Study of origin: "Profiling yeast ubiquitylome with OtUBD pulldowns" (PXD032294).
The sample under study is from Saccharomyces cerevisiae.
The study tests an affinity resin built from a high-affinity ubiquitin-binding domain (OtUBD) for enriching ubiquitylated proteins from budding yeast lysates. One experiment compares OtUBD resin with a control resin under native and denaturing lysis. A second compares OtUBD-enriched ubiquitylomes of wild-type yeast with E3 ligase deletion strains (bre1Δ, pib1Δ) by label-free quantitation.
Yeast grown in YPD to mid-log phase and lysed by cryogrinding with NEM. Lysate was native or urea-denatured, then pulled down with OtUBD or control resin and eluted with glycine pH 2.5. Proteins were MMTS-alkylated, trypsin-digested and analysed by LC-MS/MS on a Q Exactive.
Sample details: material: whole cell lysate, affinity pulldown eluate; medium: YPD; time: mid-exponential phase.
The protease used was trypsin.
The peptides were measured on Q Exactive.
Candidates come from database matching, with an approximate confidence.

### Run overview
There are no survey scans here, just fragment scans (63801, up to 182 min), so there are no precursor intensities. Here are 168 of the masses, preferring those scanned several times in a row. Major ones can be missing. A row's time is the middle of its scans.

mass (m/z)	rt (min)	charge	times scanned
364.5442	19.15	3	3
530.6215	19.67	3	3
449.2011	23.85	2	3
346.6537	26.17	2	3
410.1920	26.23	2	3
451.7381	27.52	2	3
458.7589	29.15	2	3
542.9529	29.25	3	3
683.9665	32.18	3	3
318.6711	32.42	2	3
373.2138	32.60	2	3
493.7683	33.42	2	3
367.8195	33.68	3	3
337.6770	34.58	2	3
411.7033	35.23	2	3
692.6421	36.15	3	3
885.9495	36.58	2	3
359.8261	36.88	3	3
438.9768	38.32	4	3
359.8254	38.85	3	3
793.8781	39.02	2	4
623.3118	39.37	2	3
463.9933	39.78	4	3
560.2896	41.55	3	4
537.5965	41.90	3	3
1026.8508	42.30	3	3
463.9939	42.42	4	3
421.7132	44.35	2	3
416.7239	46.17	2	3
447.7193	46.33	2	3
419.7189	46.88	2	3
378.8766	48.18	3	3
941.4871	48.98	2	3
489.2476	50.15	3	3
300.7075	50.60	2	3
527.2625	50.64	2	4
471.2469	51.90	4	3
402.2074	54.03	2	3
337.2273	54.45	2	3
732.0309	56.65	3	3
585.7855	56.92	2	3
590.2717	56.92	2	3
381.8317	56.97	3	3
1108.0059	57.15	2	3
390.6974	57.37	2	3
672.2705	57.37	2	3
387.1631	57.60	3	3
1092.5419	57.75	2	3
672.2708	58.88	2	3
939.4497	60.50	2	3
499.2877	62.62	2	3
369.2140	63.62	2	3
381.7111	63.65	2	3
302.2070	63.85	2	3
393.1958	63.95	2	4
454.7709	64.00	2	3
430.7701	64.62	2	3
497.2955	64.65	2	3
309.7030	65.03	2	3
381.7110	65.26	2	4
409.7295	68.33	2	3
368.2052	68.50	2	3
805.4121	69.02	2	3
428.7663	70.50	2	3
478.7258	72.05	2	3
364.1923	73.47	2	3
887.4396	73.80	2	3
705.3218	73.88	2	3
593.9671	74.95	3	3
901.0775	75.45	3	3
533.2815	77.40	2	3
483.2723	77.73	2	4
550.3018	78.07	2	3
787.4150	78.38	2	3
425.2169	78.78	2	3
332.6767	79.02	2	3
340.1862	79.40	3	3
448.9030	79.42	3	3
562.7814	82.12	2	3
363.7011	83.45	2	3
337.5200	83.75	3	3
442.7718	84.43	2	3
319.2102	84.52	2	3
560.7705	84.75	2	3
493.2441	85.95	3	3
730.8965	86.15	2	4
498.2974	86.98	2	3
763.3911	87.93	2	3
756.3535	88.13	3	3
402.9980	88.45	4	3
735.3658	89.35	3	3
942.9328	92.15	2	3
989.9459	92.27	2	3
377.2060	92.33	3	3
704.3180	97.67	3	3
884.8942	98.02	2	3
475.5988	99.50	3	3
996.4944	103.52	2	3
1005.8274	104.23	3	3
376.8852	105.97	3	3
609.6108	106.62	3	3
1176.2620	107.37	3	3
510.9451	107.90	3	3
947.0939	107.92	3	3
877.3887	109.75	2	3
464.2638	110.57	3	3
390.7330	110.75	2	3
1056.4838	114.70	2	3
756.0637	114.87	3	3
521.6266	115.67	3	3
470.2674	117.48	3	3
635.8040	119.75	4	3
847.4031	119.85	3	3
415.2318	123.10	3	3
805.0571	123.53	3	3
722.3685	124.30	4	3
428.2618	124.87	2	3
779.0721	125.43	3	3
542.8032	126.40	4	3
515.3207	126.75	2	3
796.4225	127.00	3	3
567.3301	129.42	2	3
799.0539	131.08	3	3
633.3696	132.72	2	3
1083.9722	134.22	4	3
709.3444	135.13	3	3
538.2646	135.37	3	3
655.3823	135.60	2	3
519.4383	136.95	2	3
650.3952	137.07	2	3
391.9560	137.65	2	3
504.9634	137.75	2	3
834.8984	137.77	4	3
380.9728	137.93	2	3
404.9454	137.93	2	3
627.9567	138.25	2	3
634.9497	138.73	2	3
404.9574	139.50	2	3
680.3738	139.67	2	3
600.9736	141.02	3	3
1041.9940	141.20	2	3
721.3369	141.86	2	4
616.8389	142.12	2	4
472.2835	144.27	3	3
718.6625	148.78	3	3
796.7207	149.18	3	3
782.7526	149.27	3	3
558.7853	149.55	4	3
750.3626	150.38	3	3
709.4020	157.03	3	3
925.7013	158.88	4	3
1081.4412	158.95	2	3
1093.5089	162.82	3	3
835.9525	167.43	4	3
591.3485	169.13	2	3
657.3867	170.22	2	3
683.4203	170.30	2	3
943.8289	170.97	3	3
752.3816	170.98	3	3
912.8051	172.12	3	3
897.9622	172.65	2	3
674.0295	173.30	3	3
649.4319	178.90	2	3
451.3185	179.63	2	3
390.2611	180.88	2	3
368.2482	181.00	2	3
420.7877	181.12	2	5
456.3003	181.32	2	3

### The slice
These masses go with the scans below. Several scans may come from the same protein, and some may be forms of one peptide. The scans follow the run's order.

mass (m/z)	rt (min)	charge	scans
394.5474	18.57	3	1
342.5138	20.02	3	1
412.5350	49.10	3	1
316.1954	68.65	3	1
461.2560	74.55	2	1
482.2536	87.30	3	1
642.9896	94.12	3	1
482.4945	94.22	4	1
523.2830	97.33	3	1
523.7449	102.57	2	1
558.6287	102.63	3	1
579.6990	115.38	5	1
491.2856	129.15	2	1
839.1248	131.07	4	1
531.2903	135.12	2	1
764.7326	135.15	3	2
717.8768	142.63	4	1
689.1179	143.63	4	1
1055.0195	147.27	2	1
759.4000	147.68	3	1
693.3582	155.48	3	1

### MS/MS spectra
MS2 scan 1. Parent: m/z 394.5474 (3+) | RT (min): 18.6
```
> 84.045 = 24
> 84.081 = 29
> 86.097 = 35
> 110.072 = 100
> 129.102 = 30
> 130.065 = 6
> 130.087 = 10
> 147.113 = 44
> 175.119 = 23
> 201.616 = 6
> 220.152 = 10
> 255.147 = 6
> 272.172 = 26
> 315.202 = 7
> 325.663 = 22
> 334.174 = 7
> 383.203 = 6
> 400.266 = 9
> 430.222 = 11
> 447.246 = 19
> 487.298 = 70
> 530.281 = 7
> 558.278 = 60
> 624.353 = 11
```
Labelled peaks:
y1 +R: 175.119
y2 +P: 272.172
y3 +K: 400.266
y4 +S: 487.298
y5 +H: 624.353
b3 +RSW: 430.222
b4 +Q: 558.278
y2-NH3: 255.147
a4: 530.281
immonium Q-NH3: 84.045
immonium K-NH3: 84.081
immonium H: 110.072
Likeliest peptide: RSWQHSKPR [99%]
From: Translation initiation factor eIF2B subunit gamma (GCD1, P09032)

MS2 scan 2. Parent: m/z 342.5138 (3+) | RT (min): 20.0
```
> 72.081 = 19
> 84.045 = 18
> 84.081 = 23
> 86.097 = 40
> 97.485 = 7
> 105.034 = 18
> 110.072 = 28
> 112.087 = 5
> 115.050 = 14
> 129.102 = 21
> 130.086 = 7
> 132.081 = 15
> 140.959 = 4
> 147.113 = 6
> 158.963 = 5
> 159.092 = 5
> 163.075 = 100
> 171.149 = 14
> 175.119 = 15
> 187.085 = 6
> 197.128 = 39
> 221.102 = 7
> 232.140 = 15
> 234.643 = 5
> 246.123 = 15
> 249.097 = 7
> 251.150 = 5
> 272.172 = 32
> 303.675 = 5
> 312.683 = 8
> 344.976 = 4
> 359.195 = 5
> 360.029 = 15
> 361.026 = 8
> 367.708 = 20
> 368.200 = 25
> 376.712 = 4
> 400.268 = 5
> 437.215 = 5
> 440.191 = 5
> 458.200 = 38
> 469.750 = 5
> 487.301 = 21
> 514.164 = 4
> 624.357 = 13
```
Compared with scan 1, the neutral mass is about 156.10 Da lighter. Recurring here: scan 1's y1, y2, y3, y4 and y5.
Labelled peaks:
y1 +R: 175.119
y2 +P: 272.172
y3 +K: 400.268
y4 +S: 487.301
y5 +H: 624.357
y5²⁺: 312.683
y6²⁺ +Q: 376.712
y7²⁺ +W: 469.750
y5-H2O²⁺: 303.675
y6-H2O²⁺: 367.708
y6-NH3²⁺: 368.200
a2: 246.123
immonium Q-NH3: 84.045
immonium K-NH3: 84.081
immonium H: 110.072
immonium R-NH3: 112.087
immonium W: 159.092
Likeliest peptide: SWQHSKPR [99%]
From: Translation initiation factor eIF2B subunit gamma (GCD1, P09032)

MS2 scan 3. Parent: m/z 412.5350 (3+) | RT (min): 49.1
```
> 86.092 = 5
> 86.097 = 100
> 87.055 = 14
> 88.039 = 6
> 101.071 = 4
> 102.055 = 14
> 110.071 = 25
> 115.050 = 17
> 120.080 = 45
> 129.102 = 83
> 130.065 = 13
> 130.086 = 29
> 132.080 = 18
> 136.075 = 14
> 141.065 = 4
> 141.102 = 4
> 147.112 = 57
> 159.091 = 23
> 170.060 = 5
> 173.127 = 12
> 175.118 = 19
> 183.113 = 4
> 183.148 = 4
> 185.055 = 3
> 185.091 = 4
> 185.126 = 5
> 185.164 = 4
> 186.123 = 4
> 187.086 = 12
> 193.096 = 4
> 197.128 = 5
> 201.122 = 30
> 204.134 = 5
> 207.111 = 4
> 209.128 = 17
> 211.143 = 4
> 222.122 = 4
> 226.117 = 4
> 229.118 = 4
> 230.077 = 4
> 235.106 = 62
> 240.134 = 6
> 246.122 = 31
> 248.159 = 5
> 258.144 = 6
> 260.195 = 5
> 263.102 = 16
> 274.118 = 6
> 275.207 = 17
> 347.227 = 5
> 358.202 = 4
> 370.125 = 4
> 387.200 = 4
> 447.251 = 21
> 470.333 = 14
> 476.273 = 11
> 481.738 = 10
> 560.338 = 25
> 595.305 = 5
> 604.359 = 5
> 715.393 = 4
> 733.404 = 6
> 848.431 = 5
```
Labelled peaks:
y1 +K: 147.112
y2 +L: 260.195
y3 +S: 347.227
y4 +E: 476.273
y5 +K: 604.359
y6 +E: 733.404
y7 +D: 848.431
y8²⁺ +N: 481.738
b2 +SW: 274.118
y1-H2O: 129.102
y1-NH3: 130.086
y6-H2O: 715.393
y6-H2O²⁺: 358.202
a2: 246.122
immonium L/I: 86.097
immonium N: 87.055
immonium D: 88.039
immonium E: 102.055
immonium W: 159.091
Likeliest peptide: SWNDEKESLK [99%]
From: Nuclear migration protein NUM1 (NUM1, Q00402)

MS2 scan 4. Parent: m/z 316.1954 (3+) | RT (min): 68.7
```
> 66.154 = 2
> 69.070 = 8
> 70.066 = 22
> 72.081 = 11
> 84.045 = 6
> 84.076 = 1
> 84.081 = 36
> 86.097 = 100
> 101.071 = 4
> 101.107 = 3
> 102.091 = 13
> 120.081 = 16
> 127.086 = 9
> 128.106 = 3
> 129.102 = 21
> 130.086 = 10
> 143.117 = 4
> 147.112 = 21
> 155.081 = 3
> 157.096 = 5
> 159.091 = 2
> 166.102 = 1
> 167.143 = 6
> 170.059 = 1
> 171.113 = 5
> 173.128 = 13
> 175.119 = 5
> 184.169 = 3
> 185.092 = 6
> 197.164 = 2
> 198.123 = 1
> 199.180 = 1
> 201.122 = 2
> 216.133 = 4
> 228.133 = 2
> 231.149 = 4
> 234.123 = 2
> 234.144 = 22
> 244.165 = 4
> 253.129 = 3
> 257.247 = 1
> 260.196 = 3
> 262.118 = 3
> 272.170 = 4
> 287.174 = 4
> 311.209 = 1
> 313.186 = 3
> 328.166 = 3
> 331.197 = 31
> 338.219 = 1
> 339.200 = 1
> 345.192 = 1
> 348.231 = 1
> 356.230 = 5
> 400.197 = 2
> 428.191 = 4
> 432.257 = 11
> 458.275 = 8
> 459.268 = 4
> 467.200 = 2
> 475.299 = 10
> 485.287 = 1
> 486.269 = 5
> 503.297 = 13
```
Labelled peaks:
y1 +K: 147.112
y2 +S: 234.144
y3 +P: 331.197
y3²⁺: 166.102
b3 +KIN: 356.230
b4 +F: 503.297
y1-H2O: 129.102
y1-NH3: 130.086
y2-H2O: 216.133
y3-H2O: 313.186
y3-H2O²⁺: 157.096
y5-H2O²⁺: 287.174
b3-H2O: 338.219
b3-NH3: 339.200
b4-H2O: 485.287
b4-NH3: 486.269
a1: 101.107
a4: 475.299
int PS: 185.092
int IN: 228.133
int NF-CO: 234.123
int NF: 262.118
immonium P: 70.066
immonium K-NH3: 84.081
immonium L/I: 86.097
immonium F: 120.081
Likeliest peptide: KINFIPSK [99%]
From: Translation initiation factor eIF2B subunit gamma (GCD1, P09032)

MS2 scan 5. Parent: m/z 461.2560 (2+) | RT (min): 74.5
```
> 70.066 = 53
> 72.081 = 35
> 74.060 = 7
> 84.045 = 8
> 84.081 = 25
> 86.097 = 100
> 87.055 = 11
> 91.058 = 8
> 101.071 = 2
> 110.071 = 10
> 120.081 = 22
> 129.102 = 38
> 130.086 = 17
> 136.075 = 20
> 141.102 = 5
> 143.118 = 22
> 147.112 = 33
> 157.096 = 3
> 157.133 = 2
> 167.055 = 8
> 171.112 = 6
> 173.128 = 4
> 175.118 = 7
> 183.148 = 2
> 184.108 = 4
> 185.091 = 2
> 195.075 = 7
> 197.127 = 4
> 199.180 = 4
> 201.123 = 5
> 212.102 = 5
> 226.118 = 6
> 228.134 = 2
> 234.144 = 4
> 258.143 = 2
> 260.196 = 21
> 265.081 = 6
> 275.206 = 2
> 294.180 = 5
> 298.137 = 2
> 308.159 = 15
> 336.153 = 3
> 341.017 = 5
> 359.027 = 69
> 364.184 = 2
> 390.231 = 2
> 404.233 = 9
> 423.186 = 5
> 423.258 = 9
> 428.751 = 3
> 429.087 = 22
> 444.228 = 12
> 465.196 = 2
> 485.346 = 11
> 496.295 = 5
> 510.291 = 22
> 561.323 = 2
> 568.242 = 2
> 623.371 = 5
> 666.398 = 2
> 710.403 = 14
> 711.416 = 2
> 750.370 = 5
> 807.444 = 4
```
Labelled peaks:
y1 +K: 147.112
y2 +L: 260.196
y3 +Y: 423.258
y4 +S: 510.291
y5 +L: 623.371
y6 +S: 710.403
y7²⁺ +P: 404.233
b2 +NP: 212.102
y1-H2O: 129.102
y1-NH3: 130.086
b2-NH3: 195.075
a1: 87.055
a2: 184.108
int PS-CO: 157.096
int SL-CO: 173.128
int PS: 185.091
int SL: 201.123
int LSY: 364.184
immonium P: 70.066
immonium K-NH3: 84.081
immonium L/I: 86.097
immonium Y: 136.075
Likeliest peptide: NPSLSYLK [99%]
From: Nuclear migration protein NUM1 (NUM1, Q00402)

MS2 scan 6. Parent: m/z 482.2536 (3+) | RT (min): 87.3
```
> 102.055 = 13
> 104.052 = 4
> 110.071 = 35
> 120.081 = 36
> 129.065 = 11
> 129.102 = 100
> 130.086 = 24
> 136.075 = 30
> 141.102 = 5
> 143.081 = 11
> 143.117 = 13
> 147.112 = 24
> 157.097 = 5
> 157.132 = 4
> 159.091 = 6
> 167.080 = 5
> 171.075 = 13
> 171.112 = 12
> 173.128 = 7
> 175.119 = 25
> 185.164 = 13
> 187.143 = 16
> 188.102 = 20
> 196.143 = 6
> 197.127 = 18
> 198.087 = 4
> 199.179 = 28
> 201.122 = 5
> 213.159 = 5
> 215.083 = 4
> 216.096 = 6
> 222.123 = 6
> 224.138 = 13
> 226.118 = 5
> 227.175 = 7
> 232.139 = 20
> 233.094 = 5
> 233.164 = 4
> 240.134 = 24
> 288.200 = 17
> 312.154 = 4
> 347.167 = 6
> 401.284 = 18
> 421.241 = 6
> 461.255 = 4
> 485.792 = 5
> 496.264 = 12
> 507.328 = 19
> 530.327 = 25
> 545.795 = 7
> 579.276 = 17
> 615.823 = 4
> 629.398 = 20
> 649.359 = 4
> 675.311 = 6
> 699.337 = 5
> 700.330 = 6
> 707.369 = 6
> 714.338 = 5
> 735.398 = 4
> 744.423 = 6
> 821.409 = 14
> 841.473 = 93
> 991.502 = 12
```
Labelled peaks:
y1 +R: 175.119
y2 +L: 288.200
y3 +L: 401.284
y4 +E: 530.327
y5 +V: 629.398
y6 +D: 744.423
y7 +P: 841.473
y7²⁺: 421.241
b2 +NT: 216.096
b10²⁺: 579.276
b2-H2O: 198.087
a2: 188.102
int PDV: 312.154
immonium E: 102.055
immonium M: 104.052
Likeliest peptide: NTMEKPDVELLR [99%]
From: Nuclear migration protein NUM1 (NUM1, Q00402)

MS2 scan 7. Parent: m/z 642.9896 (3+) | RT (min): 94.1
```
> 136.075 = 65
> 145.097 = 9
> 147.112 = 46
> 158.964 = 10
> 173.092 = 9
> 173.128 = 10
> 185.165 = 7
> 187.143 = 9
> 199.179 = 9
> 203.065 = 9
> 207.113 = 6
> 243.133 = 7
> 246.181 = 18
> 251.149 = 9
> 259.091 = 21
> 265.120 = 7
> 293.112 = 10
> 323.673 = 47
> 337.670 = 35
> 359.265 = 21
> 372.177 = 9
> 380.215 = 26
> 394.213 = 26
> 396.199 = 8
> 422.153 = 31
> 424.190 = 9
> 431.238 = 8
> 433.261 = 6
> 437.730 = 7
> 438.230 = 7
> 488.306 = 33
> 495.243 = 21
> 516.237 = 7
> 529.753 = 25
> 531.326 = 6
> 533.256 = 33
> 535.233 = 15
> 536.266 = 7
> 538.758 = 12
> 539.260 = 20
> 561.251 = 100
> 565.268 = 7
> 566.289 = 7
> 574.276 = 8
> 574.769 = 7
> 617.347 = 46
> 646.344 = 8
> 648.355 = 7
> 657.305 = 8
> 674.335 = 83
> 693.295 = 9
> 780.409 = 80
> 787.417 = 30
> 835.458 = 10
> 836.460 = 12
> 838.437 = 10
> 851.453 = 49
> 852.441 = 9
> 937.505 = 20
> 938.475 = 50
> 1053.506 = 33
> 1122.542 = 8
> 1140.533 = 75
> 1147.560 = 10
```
Labelled peaks:
y1 +K: 147.112
y2 +V: 246.181
y3 +L: 359.265
y4 +E: 488.306
y5 +E: 617.347
y6 +Y: 780.409
y7 +A: 851.453
y8 +S: 938.475
y9 +D: 1053.506
y10 +S: 1140.533
b2 +AT: 173.092
b4 +NH: 424.190
b5 +H: 561.251
b6 +L: 674.335
b6²⁺: 337.670
b7 +L: 787.417
b7²⁺: 394.213
b8²⁺ +S: 437.730
b9²⁺ +D: 495.243
b10²⁺ +S: 538.758
b11²⁺ +A: 574.276
b6-NH3: 657.305
b10-H2O²⁺: 529.753
b11-H2O²⁺: 565.268
a2: 145.097
a4: 396.199
a5: 533.256
a6: 646.344
int SD: 203.065
int EL: 243.133
int HL: 251.149
int EE: 259.091
int YE-CO: 265.120
int YE: 293.112
int EEL: 372.177
int YEE: 422.153
immonium Y: 136.075
b8²⁺+i: 438.230
Likeliest peptide: ATNHHLLSDSAYEELVK [99%]
From: Nuclear migration protein NUM1 (NUM1, Q00402)

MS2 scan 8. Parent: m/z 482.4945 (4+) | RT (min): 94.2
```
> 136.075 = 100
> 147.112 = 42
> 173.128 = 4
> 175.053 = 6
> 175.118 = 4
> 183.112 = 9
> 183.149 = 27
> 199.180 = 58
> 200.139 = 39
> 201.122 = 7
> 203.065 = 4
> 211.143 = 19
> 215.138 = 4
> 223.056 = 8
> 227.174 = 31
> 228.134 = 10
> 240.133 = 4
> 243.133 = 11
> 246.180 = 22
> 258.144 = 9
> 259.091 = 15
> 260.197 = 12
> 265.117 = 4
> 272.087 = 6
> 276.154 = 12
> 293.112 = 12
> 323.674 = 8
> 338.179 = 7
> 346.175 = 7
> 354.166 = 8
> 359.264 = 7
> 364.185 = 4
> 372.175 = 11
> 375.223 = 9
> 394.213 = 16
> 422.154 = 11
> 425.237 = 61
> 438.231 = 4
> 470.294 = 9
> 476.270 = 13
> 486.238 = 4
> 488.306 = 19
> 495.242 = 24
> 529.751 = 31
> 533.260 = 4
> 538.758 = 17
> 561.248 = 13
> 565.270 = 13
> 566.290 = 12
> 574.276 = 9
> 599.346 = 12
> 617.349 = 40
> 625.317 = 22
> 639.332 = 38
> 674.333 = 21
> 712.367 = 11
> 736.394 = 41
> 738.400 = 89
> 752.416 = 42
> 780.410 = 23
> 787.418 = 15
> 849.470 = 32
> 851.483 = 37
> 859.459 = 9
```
Same neutral mass as scan 7, at another charge and at about the same time. Recurring here: scan 7's b10²⁺, b11²⁺, y1, y2, y3, y4, y5 and y6.
Labelled peaks:
y1 +K: 147.112
y2 +V: 246.180
y3 +L: 359.264
y4 +E: 488.306
y5 +E: 617.349
y6 +Y: 780.410
b5: 561.248
b6 +L: 674.333
b7 +L: 787.418
b7²⁺: 394.213
b9²⁺ +SD: 495.242
b10²⁺ +S: 538.758
b11²⁺ +A: 574.276
y4-H2O: 470.294
b9-H2O²⁺: 486.238
b10-H2O²⁺: 529.751
b11-H2O²⁺: 565.270
a5: 533.260
int EEL-H2O: 354.166
int EEL: 372.175
int YEE: 422.154
immonium Y: 136.075
Likeliest peptide: ATNHHLLSDSAYEELVK [99%]
From: Nuclear migration protein NUM1 (NUM1, Q00402)
Apparently also in the isolation window: ILLSYVEK (2+), giving b2 227.174, y2 276.154, y3 375.223, y5 625.317, y6 738.400, y7 851.483

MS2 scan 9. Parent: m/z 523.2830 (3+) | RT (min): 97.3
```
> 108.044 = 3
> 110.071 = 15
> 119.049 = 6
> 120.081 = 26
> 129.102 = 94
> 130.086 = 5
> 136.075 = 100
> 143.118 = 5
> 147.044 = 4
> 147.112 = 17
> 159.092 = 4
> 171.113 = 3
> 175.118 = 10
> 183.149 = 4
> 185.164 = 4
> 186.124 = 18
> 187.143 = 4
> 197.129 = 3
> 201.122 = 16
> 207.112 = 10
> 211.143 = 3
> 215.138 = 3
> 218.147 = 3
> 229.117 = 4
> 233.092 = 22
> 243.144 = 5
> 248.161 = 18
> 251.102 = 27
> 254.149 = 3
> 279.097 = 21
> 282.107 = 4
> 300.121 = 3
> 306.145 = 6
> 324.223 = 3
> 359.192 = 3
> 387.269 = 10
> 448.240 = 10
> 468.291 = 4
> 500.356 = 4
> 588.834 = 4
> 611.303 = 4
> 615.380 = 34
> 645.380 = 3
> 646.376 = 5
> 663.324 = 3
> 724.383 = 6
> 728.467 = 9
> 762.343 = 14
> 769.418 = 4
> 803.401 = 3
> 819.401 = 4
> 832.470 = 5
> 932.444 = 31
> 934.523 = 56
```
Labelled peaks:
y1 +K: 147.112
y2 +T: 248.161
y4 +AE: 448.240
y5 +Y: 611.303
y6 +L: 724.383
y8 +PL: 934.523
y11²⁺ +GGK: 588.834
y12²⁺ +L: 645.380
b2 +YD: 279.097
y1-H2O: 129.102
y1-NH3: 130.086
y3-H2O: 359.192
a2: 251.102
int GGK: 243.144
immonium Y: 136.075
Likeliest peptide: YDLGGKPLLYAETK [99%]
From: 20S rRNA accumulation protein 4 (TSR4, P25040)

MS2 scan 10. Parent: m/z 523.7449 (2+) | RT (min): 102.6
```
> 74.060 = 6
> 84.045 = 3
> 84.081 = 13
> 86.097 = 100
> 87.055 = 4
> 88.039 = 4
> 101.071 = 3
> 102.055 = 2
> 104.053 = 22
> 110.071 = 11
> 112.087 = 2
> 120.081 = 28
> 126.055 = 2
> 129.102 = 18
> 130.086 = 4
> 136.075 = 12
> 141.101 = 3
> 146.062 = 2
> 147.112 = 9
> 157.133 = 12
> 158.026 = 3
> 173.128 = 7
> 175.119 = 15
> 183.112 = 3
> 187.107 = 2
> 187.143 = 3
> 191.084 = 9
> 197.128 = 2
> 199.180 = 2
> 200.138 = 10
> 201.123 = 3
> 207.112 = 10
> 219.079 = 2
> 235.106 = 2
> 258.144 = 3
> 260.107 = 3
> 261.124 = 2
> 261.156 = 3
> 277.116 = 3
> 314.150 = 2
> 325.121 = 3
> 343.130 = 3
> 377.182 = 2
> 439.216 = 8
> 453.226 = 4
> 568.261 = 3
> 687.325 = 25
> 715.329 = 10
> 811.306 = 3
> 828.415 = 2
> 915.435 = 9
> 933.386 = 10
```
Labelled peaks:
y1 +K: 147.112
y3 +YE: 439.216
y4 +E: 568.261
y5 +F: 715.329
y6 +L: 828.415
y7 +S: 915.435
b2 +MS: 219.079
y1-H2O: 129.102
y1-NH3: 130.086
y2-H2O: 258.144
b3-H2O: 314.150
a2: 191.084
int SL-CO: 173.128
int SL-H2O: 183.112
int SL: 201.123
int FE: 277.116
immonium E-H2O: 84.045
immonium K-NH3: 84.081
immonium L/I: 86.097
immonium E: 102.055
immonium M: 104.053
immonium F: 120.081
immonium Y: 136.075
Likeliest peptide: MSLFEYEK [99%]
From: Class E vacuolar protein-sorting machinery protein HSE1 (HSE1, P38753)

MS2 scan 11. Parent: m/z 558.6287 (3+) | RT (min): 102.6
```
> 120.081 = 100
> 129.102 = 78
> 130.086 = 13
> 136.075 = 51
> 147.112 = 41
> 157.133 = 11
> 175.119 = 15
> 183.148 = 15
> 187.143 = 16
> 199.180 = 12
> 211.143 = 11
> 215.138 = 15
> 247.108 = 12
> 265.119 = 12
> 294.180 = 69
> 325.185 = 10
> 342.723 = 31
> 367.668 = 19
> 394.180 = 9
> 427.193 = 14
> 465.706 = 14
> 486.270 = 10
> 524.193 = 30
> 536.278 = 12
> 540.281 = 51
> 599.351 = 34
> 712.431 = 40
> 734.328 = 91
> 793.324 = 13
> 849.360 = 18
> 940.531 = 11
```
Labelled peaks:
y1 +K: 147.112
y4 +NC[+45.9877]N: 524.193
y6 +PI: 734.328
y6²⁺: 367.668
y7 +D: 849.360
b2²⁺ +KK: 129.102
b4 +ND: 486.270
b5 +L: 599.351
b6 +I: 712.431
b8 +LD: 940.531
y1-NH3: 130.086
int PI-CO: 183.148
int PI: 211.143
int PIN: 325.185
Likeliest peptide: KKNDLILDPINC[+45.9877]NK [99%]
From: Translation initiation factor eIF2B subunit gamma (GCD1, P09032)

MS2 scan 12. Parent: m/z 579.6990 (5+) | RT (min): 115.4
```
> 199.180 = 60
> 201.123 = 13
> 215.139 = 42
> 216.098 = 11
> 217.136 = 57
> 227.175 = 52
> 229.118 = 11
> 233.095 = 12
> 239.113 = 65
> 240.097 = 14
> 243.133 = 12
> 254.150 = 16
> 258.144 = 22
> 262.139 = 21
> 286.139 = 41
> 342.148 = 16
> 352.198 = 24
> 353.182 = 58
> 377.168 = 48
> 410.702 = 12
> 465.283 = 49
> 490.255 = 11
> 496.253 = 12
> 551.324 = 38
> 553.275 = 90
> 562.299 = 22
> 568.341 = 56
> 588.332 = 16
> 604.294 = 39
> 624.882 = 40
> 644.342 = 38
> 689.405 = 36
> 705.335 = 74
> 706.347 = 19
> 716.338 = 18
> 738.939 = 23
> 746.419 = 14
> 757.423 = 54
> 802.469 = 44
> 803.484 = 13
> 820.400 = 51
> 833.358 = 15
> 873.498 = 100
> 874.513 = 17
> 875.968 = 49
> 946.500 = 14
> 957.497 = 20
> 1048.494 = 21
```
Labelled peaks:
y2 +DK: 262.139
y3 +D: 377.168
y4 +I: 490.255
y5 +N: 604.294
y6 +T: 705.335
b16²⁺: 875.968
b17²⁺ +Y: 957.497
Likeliest peptide: KNFKPQGSIEHLQSGVYYLTNIDDK [90%]
From: Hydroxymethylglutaryl-CoA synthase (ERG13, P54839)

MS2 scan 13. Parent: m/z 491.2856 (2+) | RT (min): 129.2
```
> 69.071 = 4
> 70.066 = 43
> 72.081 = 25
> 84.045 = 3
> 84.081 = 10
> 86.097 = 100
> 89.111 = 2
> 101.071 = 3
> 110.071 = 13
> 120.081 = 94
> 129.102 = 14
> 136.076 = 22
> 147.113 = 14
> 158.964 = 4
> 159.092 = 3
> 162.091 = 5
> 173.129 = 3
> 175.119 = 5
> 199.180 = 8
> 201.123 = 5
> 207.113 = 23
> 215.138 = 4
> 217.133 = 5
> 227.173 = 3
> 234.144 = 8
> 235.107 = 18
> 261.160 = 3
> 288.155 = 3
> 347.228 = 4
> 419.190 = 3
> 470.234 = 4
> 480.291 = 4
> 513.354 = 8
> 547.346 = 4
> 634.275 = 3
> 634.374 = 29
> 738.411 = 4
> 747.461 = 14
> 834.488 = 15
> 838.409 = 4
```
Labelled peaks:
y1 +K: 147.113
y2 +S: 234.144
y3 +L: 347.228
y5 +SI: 547.346
y6 +S: 634.374
y7 +I: 747.461
y8 +S: 834.488
b2 +FS: 235.107
y1-H2O: 129.102
a2: 207.113
int SI-CO: 173.129
int IL-CO: 199.180
int SI: 201.123
int IL: 227.173
int SIS: 288.155
immonium K-NH3: 84.081
immonium L/I: 86.097
immonium F: 120.081
Likeliest peptide: FSISSILSK [99%]
From: Nuclear migration protein NUM1 (NUM1, Q00402)

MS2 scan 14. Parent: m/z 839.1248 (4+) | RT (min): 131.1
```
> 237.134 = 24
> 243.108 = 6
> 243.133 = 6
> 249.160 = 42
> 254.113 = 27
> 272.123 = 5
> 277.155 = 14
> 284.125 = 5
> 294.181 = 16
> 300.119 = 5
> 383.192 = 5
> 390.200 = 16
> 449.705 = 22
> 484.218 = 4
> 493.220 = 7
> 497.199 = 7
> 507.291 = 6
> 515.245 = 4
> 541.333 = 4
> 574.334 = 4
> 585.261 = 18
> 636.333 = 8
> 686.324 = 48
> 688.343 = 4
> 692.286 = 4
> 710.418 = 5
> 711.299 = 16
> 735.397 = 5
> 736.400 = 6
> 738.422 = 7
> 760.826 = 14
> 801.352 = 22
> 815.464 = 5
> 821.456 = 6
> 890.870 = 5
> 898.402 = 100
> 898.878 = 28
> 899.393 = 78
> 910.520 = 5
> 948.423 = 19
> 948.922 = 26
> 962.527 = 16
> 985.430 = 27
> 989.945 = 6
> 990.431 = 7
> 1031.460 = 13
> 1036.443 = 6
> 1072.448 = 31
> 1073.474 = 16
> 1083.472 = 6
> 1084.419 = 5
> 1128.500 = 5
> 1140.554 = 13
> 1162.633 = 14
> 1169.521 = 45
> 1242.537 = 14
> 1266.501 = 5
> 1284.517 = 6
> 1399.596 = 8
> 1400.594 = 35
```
Labelled peaks:
y5: 686.324
y6 +D: 801.352
y7 +P: 898.402
y7²⁺: 449.705
y8 +S: 985.430
y8²⁺: 493.220
y10 +PS: 1169.521
y10²⁺: 585.261
b2 +NQ: 243.108
b9: 1084.419
b11 +SI: 1284.517
b12²⁺ +H: 711.299
b13²⁺ +V: 760.826
b15²⁺ +FE: 898.878
b16²⁺ +V: 948.423
y8-H2O²⁺: 484.218
b11-H2O: 1266.501
b17-H2O²⁺: 989.945
b17-NH3²⁺: 990.431
int HV: 237.134
int SPS-H2O: 254.113
int SPS: 272.123
int SPD: 300.119
b16²⁺+i: 948.922
Likeliest peptide: NQSDHSNWDSIHVFEVTTSPSSPDSFNYR [90%]
From: F-actin-capping protein subunit beta (CAP2, P13517)

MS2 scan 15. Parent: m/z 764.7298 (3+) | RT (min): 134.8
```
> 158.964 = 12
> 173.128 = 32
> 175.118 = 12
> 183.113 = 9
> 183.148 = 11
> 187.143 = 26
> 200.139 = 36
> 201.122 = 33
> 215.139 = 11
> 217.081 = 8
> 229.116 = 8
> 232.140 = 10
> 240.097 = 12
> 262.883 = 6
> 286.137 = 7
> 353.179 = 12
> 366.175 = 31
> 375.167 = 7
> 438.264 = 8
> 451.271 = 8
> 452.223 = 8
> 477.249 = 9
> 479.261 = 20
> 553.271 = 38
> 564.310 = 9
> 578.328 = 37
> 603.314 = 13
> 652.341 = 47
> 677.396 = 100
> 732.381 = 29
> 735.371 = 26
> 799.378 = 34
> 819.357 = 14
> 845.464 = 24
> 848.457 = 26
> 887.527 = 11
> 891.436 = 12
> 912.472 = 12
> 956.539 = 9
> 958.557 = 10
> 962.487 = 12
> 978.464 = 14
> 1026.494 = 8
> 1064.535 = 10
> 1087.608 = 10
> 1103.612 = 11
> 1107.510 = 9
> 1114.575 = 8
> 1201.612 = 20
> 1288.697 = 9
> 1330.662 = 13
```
Labelled peaks:
y1 +R: 175.118
y3 +NY: 452.223
y4 +T: 553.271
y5 +V: 652.341
y6 +M[+15.9949]: 799.378
y7 +L: 912.472
y8 +N: 1026.494
b2 +ID: 229.116
b3 +H: 366.175
b4 +I: 479.261
b5 +V: 578.328
b6 +V: 677.396
b8 +PL: 887.527
b10 +SE: 1103.612
y6-CH4SO: 735.371
y7-CH4SO: 848.457
b9-H2O: 956.539
a2: 201.122
int SE: 217.081
int NLM[+15.9949]: 375.167
Likeliest peptide: IDHIVVPLSEYNLM[+15.9949]VTNYR [99%]
From: Nuclear migration protein NUM1 (NUM1, Q00402)

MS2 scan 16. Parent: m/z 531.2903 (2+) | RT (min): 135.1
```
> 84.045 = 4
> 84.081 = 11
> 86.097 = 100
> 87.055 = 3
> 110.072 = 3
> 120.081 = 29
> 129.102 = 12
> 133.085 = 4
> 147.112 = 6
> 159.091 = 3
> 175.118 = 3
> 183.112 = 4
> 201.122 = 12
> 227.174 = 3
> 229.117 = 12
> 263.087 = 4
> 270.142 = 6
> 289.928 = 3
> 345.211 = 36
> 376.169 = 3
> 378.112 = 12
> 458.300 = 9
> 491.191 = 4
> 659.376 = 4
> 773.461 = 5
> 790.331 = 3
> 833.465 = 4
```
Labelled peaks:
y1 +K: 147.112
y3 +PT: 345.211
y4 +I: 458.300
y7 +C[+45.9877]LI: 833.465
b2 +ID: 229.117
b3 +C[+45.9877]: 378.112
b4 +L: 491.191
y1-H2O: 129.102
a2: 201.122
int LI: 227.174
int C[+45.9877]L: 263.087
int C[+45.9877]LI: 376.169
immonium K-NH3: 84.081
immonium L/I: 86.097
Likeliest peptide: IDC[+45.9877]LIIPTK [99%]
From: Nuclear migration protein NUM1 (NUM1, Q00402)

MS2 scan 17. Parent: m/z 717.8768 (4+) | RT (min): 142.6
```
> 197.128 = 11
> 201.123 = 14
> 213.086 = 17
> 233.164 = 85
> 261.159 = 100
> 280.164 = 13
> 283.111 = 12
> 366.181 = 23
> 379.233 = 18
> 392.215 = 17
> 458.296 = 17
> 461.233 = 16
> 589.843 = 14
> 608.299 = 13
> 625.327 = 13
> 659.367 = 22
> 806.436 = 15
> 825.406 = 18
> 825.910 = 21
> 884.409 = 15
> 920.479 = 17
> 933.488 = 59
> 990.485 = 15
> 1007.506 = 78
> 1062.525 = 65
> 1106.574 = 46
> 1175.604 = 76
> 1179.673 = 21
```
Labelled peaks:
y4: 458.296
y6 +NS: 659.367
y7 +F: 806.436
y8 +N: 920.479
y9 +S: 1007.506
y10 +V: 1106.574
b14²⁺: 825.406
y9-NH3: 990.485
b14²⁺+i: 825.910
Likeliest peptide: LKGYHIIDTTTYNELVSNFNSPTLK [90%]
From: Nuclear migration protein NUM1 (NUM1, Q00402)

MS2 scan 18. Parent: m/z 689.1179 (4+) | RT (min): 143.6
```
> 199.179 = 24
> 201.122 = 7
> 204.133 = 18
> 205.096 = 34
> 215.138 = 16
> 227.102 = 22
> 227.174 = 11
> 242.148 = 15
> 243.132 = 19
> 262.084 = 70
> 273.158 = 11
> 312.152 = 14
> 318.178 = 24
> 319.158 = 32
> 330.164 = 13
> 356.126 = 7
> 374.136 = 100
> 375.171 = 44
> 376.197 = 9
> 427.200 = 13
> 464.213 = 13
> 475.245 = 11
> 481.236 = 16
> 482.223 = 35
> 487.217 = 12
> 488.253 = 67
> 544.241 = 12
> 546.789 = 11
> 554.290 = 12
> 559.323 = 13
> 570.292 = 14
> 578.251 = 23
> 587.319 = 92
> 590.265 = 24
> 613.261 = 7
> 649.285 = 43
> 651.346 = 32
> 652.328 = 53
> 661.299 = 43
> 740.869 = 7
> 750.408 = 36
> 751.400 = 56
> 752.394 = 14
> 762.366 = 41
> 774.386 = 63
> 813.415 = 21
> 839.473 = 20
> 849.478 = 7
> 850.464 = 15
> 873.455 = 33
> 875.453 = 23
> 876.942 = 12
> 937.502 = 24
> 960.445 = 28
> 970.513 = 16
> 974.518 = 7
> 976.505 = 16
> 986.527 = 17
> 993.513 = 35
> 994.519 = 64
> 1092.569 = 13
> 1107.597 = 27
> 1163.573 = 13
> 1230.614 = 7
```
Labelled peaks:
y3 +HDR: 427.200
y4 +Y: 590.265
y5 +A: 661.299
y6 +L: 774.386
y7 +V: 873.455
y8 +I: 986.527
y10 +ED: 1230.614
b2 +GF: 205.096
b3 +L: 318.178
b15-NH3²⁺: 875.453
Likeliest peptide: GFLESLIQLHQQKEDIVLAYHDR via the M+1 peak [90%]
From: Phosphoribosylformylglycinamidine synthase (ADE6, P38972)

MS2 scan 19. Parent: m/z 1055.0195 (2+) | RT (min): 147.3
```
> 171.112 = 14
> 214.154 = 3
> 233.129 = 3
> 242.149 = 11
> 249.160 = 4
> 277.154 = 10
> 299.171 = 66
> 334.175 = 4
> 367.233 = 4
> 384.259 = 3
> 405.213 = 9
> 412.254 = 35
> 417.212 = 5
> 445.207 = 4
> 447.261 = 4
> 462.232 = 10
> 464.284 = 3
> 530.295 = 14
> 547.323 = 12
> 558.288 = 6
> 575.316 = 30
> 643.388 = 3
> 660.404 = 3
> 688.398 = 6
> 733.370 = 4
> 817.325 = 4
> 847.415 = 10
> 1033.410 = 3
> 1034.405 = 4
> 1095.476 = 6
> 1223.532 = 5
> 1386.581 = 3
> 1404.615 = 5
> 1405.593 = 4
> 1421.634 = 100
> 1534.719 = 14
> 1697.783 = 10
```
Labelled peaks:
y6: 733.370
y7 +N: 847.415
y9 +C[+45.9877]V: 1095.476
y10 +Q: 1223.532
y12 +PT: 1421.634
y13 +I: 1534.719
y14 +Y: 1697.783
b2 +GI: 171.112
b3 +Q: 299.171
b4 +I: 412.254
b5 +Y: 575.316
b6 +I: 688.398
y12-NH3: 1404.615
b5-NH3: 558.288
a4: 384.259
a5: 547.323
a6: 660.404
int IQ-CO: 214.154
int IQ: 242.149
int IY-CO: 249.160
int IY: 277.154
int QIY: 405.213
Likeliest peptide: GIQIYIPTQC[+45.9877]VNQSELEK [99%]
From: Hydroxymethylglutaryl-CoA synthase (ERG13, P54839)

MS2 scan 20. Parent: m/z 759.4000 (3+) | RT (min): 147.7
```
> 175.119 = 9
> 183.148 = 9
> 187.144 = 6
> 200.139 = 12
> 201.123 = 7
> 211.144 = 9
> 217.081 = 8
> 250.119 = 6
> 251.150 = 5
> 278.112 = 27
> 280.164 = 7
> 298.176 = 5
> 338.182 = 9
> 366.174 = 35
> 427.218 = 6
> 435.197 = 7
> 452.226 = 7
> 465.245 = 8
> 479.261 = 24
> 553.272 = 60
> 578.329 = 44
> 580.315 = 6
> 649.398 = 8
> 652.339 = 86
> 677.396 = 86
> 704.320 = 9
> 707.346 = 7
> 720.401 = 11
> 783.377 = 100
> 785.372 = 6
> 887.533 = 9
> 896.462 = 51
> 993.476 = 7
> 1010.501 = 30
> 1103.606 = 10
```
Compared with scan 15, this peptide measures about 15.99 Da lighter. Shared peaks include that scan's b5, b6, b8, b10, y1, y3, y4 and y5. Shifted by that mass: that scan's y6 to 783.377, y7 to 896.462, y8 to 1010.501.
Labelled peaks:
y1 +R: 175.119
y2 +Y: 338.182
y3 +N: 452.226
y4 +T: 553.272
y5 +V: 652.339
y6 +M: 783.377
y7 +L: 896.462
y8 +N: 1010.501
b3 +IDH: 366.174
b4 +I: 479.261
b5 +V: 578.329
b6 +V: 677.396
b8 +PL: 887.533
b10 +SE: 1103.606
y3-NH3: 435.197
y8-NH3: 993.476
a2: 201.123
a6: 649.398
int PL-CO: 183.148
int PL: 211.144
int SE: 217.081
int YN-CO: 250.119
int HI: 251.150
int YN: 278.112
int PLS-H2O: 280.164
int PLS: 298.176
int PLSE: 427.218
int DHIV: 465.245
int PLSEYN: 704.320
Likeliest peptide: IDHIVVPLSEYNLMVTNYR [99%]
From: Nuclear migration protein NUM1 (NUM1, Q00402)

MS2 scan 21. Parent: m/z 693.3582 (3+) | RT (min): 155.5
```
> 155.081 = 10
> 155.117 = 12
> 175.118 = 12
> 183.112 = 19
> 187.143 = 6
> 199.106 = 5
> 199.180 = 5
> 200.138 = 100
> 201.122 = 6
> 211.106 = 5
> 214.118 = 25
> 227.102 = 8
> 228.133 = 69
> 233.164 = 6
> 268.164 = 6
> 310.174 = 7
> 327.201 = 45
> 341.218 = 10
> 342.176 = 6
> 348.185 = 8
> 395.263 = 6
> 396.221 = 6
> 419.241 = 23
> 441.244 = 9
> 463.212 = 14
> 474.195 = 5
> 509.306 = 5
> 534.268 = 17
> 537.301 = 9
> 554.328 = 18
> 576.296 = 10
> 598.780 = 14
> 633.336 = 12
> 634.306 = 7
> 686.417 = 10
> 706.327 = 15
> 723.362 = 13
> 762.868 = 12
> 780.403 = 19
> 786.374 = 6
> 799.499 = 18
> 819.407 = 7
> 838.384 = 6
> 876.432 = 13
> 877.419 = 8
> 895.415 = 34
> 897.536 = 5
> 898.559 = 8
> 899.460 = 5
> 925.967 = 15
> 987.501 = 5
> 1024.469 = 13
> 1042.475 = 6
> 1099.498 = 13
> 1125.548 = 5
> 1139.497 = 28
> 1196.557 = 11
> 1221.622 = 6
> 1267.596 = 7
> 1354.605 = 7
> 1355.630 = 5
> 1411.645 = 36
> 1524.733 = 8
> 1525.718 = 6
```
Labelled peaks:
y1 +R: 175.118
y3 +LM: 419.241
y4 +D: 534.268
y5 +V: 633.336
y6 +F: 780.403
y8 +ED: 1024.469
y9 +D: 1139.497
y10 +K: 1267.596
y10²⁺: 634.306
y12 +GS: 1411.645
y12²⁺: 706.327
y13 +I: 1524.733
y13²⁺: 762.868
y14²⁺ +L: 819.407
y15²⁺ +N: 876.432
y16²⁺ +V: 925.967
b2 +NL: 228.133
b3 +V: 327.201
b4 +N: 441.244
b5 +L: 554.328
b13²⁺: 723.362
y7-H2O: 877.419
b2-NH3: 211.106
b3-NH3: 310.174
b5-NH3: 537.301
a2: 200.138
int VN: 214.118
int NLI: 341.218
Likeliest peptide: NLVNLIGSKDEDFVDLMR [99%]
From: Citrate synthase, peroxisomal (CIT2, P08679)

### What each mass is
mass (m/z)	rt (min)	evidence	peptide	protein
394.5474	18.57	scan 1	RSWQHSKPR	GCD1
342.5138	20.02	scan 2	SWQHSKPR	GCD1
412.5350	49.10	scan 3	SWNDEKESLK	NUM1
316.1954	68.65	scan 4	KINFIPSK	GCD1
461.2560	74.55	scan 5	NPSLSYLK	NUM1
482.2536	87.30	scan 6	NTMEKPDVELLR	NUM1
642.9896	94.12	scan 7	ATNHHLLSDSAYEELVK	NUM1
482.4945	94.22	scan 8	ATNHHLLSDSAYEELVK	NUM1
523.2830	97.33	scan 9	YDLGGKPLLYAETK	TSR4
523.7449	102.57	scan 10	MSLFEYEK	HSE1
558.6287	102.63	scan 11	KKNDLILDPINC[+45.9877]NK	GCD1
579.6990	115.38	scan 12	KNFKPQGSIEHLQSGVYYLTNIDDK	ERG13
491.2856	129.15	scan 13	FSISSILSK	NUM1
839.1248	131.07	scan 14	NQSDHSNWDSIHVFEVTTSPSSPDSFNYR	CAP2
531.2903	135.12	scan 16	IDC[+45.9877]LIIPTK	NUM1
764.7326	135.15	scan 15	IDHIVVPLSEYNLM[+15.9949]VTNYR	NUM1
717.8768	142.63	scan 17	LKGYHIIDTTTYNELVSNFNSPTLK	NUM1
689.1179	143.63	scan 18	GFLESLIQLHQQKEDIVLAYHDR via the M+1 peak	ADE6
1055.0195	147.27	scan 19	GIQIYIPTQC[+45.9877]VNQSELEK	ERG13
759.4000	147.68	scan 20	IDHIVVPLSEYNLMVTNYR	NUM1
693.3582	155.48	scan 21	NLVNLIGSKDEDFVDLMR	CIT2

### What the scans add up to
- Scans 1, 2, 4 and 11: 4 peptides of Translation initiation factor eIF2B subunit gamma (GCD1, P09032). These scans cover residues 140-147, 345-358 and 370-378 of its 578 residues.
- Scans 3, 5, 6, 7, 8, 13, 15, 16, 17 and 20: 8 peptides of Nuclear migration protein NUM1 (NUM1, Q00402). These scans cover residues 61-69, 187-196, 473-481, 1066-1082, 1430-1441, 1444-1468 and 1900-1926 of its 2748 residues.
- Scans 12 and 19: 2 peptides of Hydroxymethylglutaryl-CoA synthase (ERG13, P54839). These scans cover residues 53-70 and 458-482 of its 491 residues.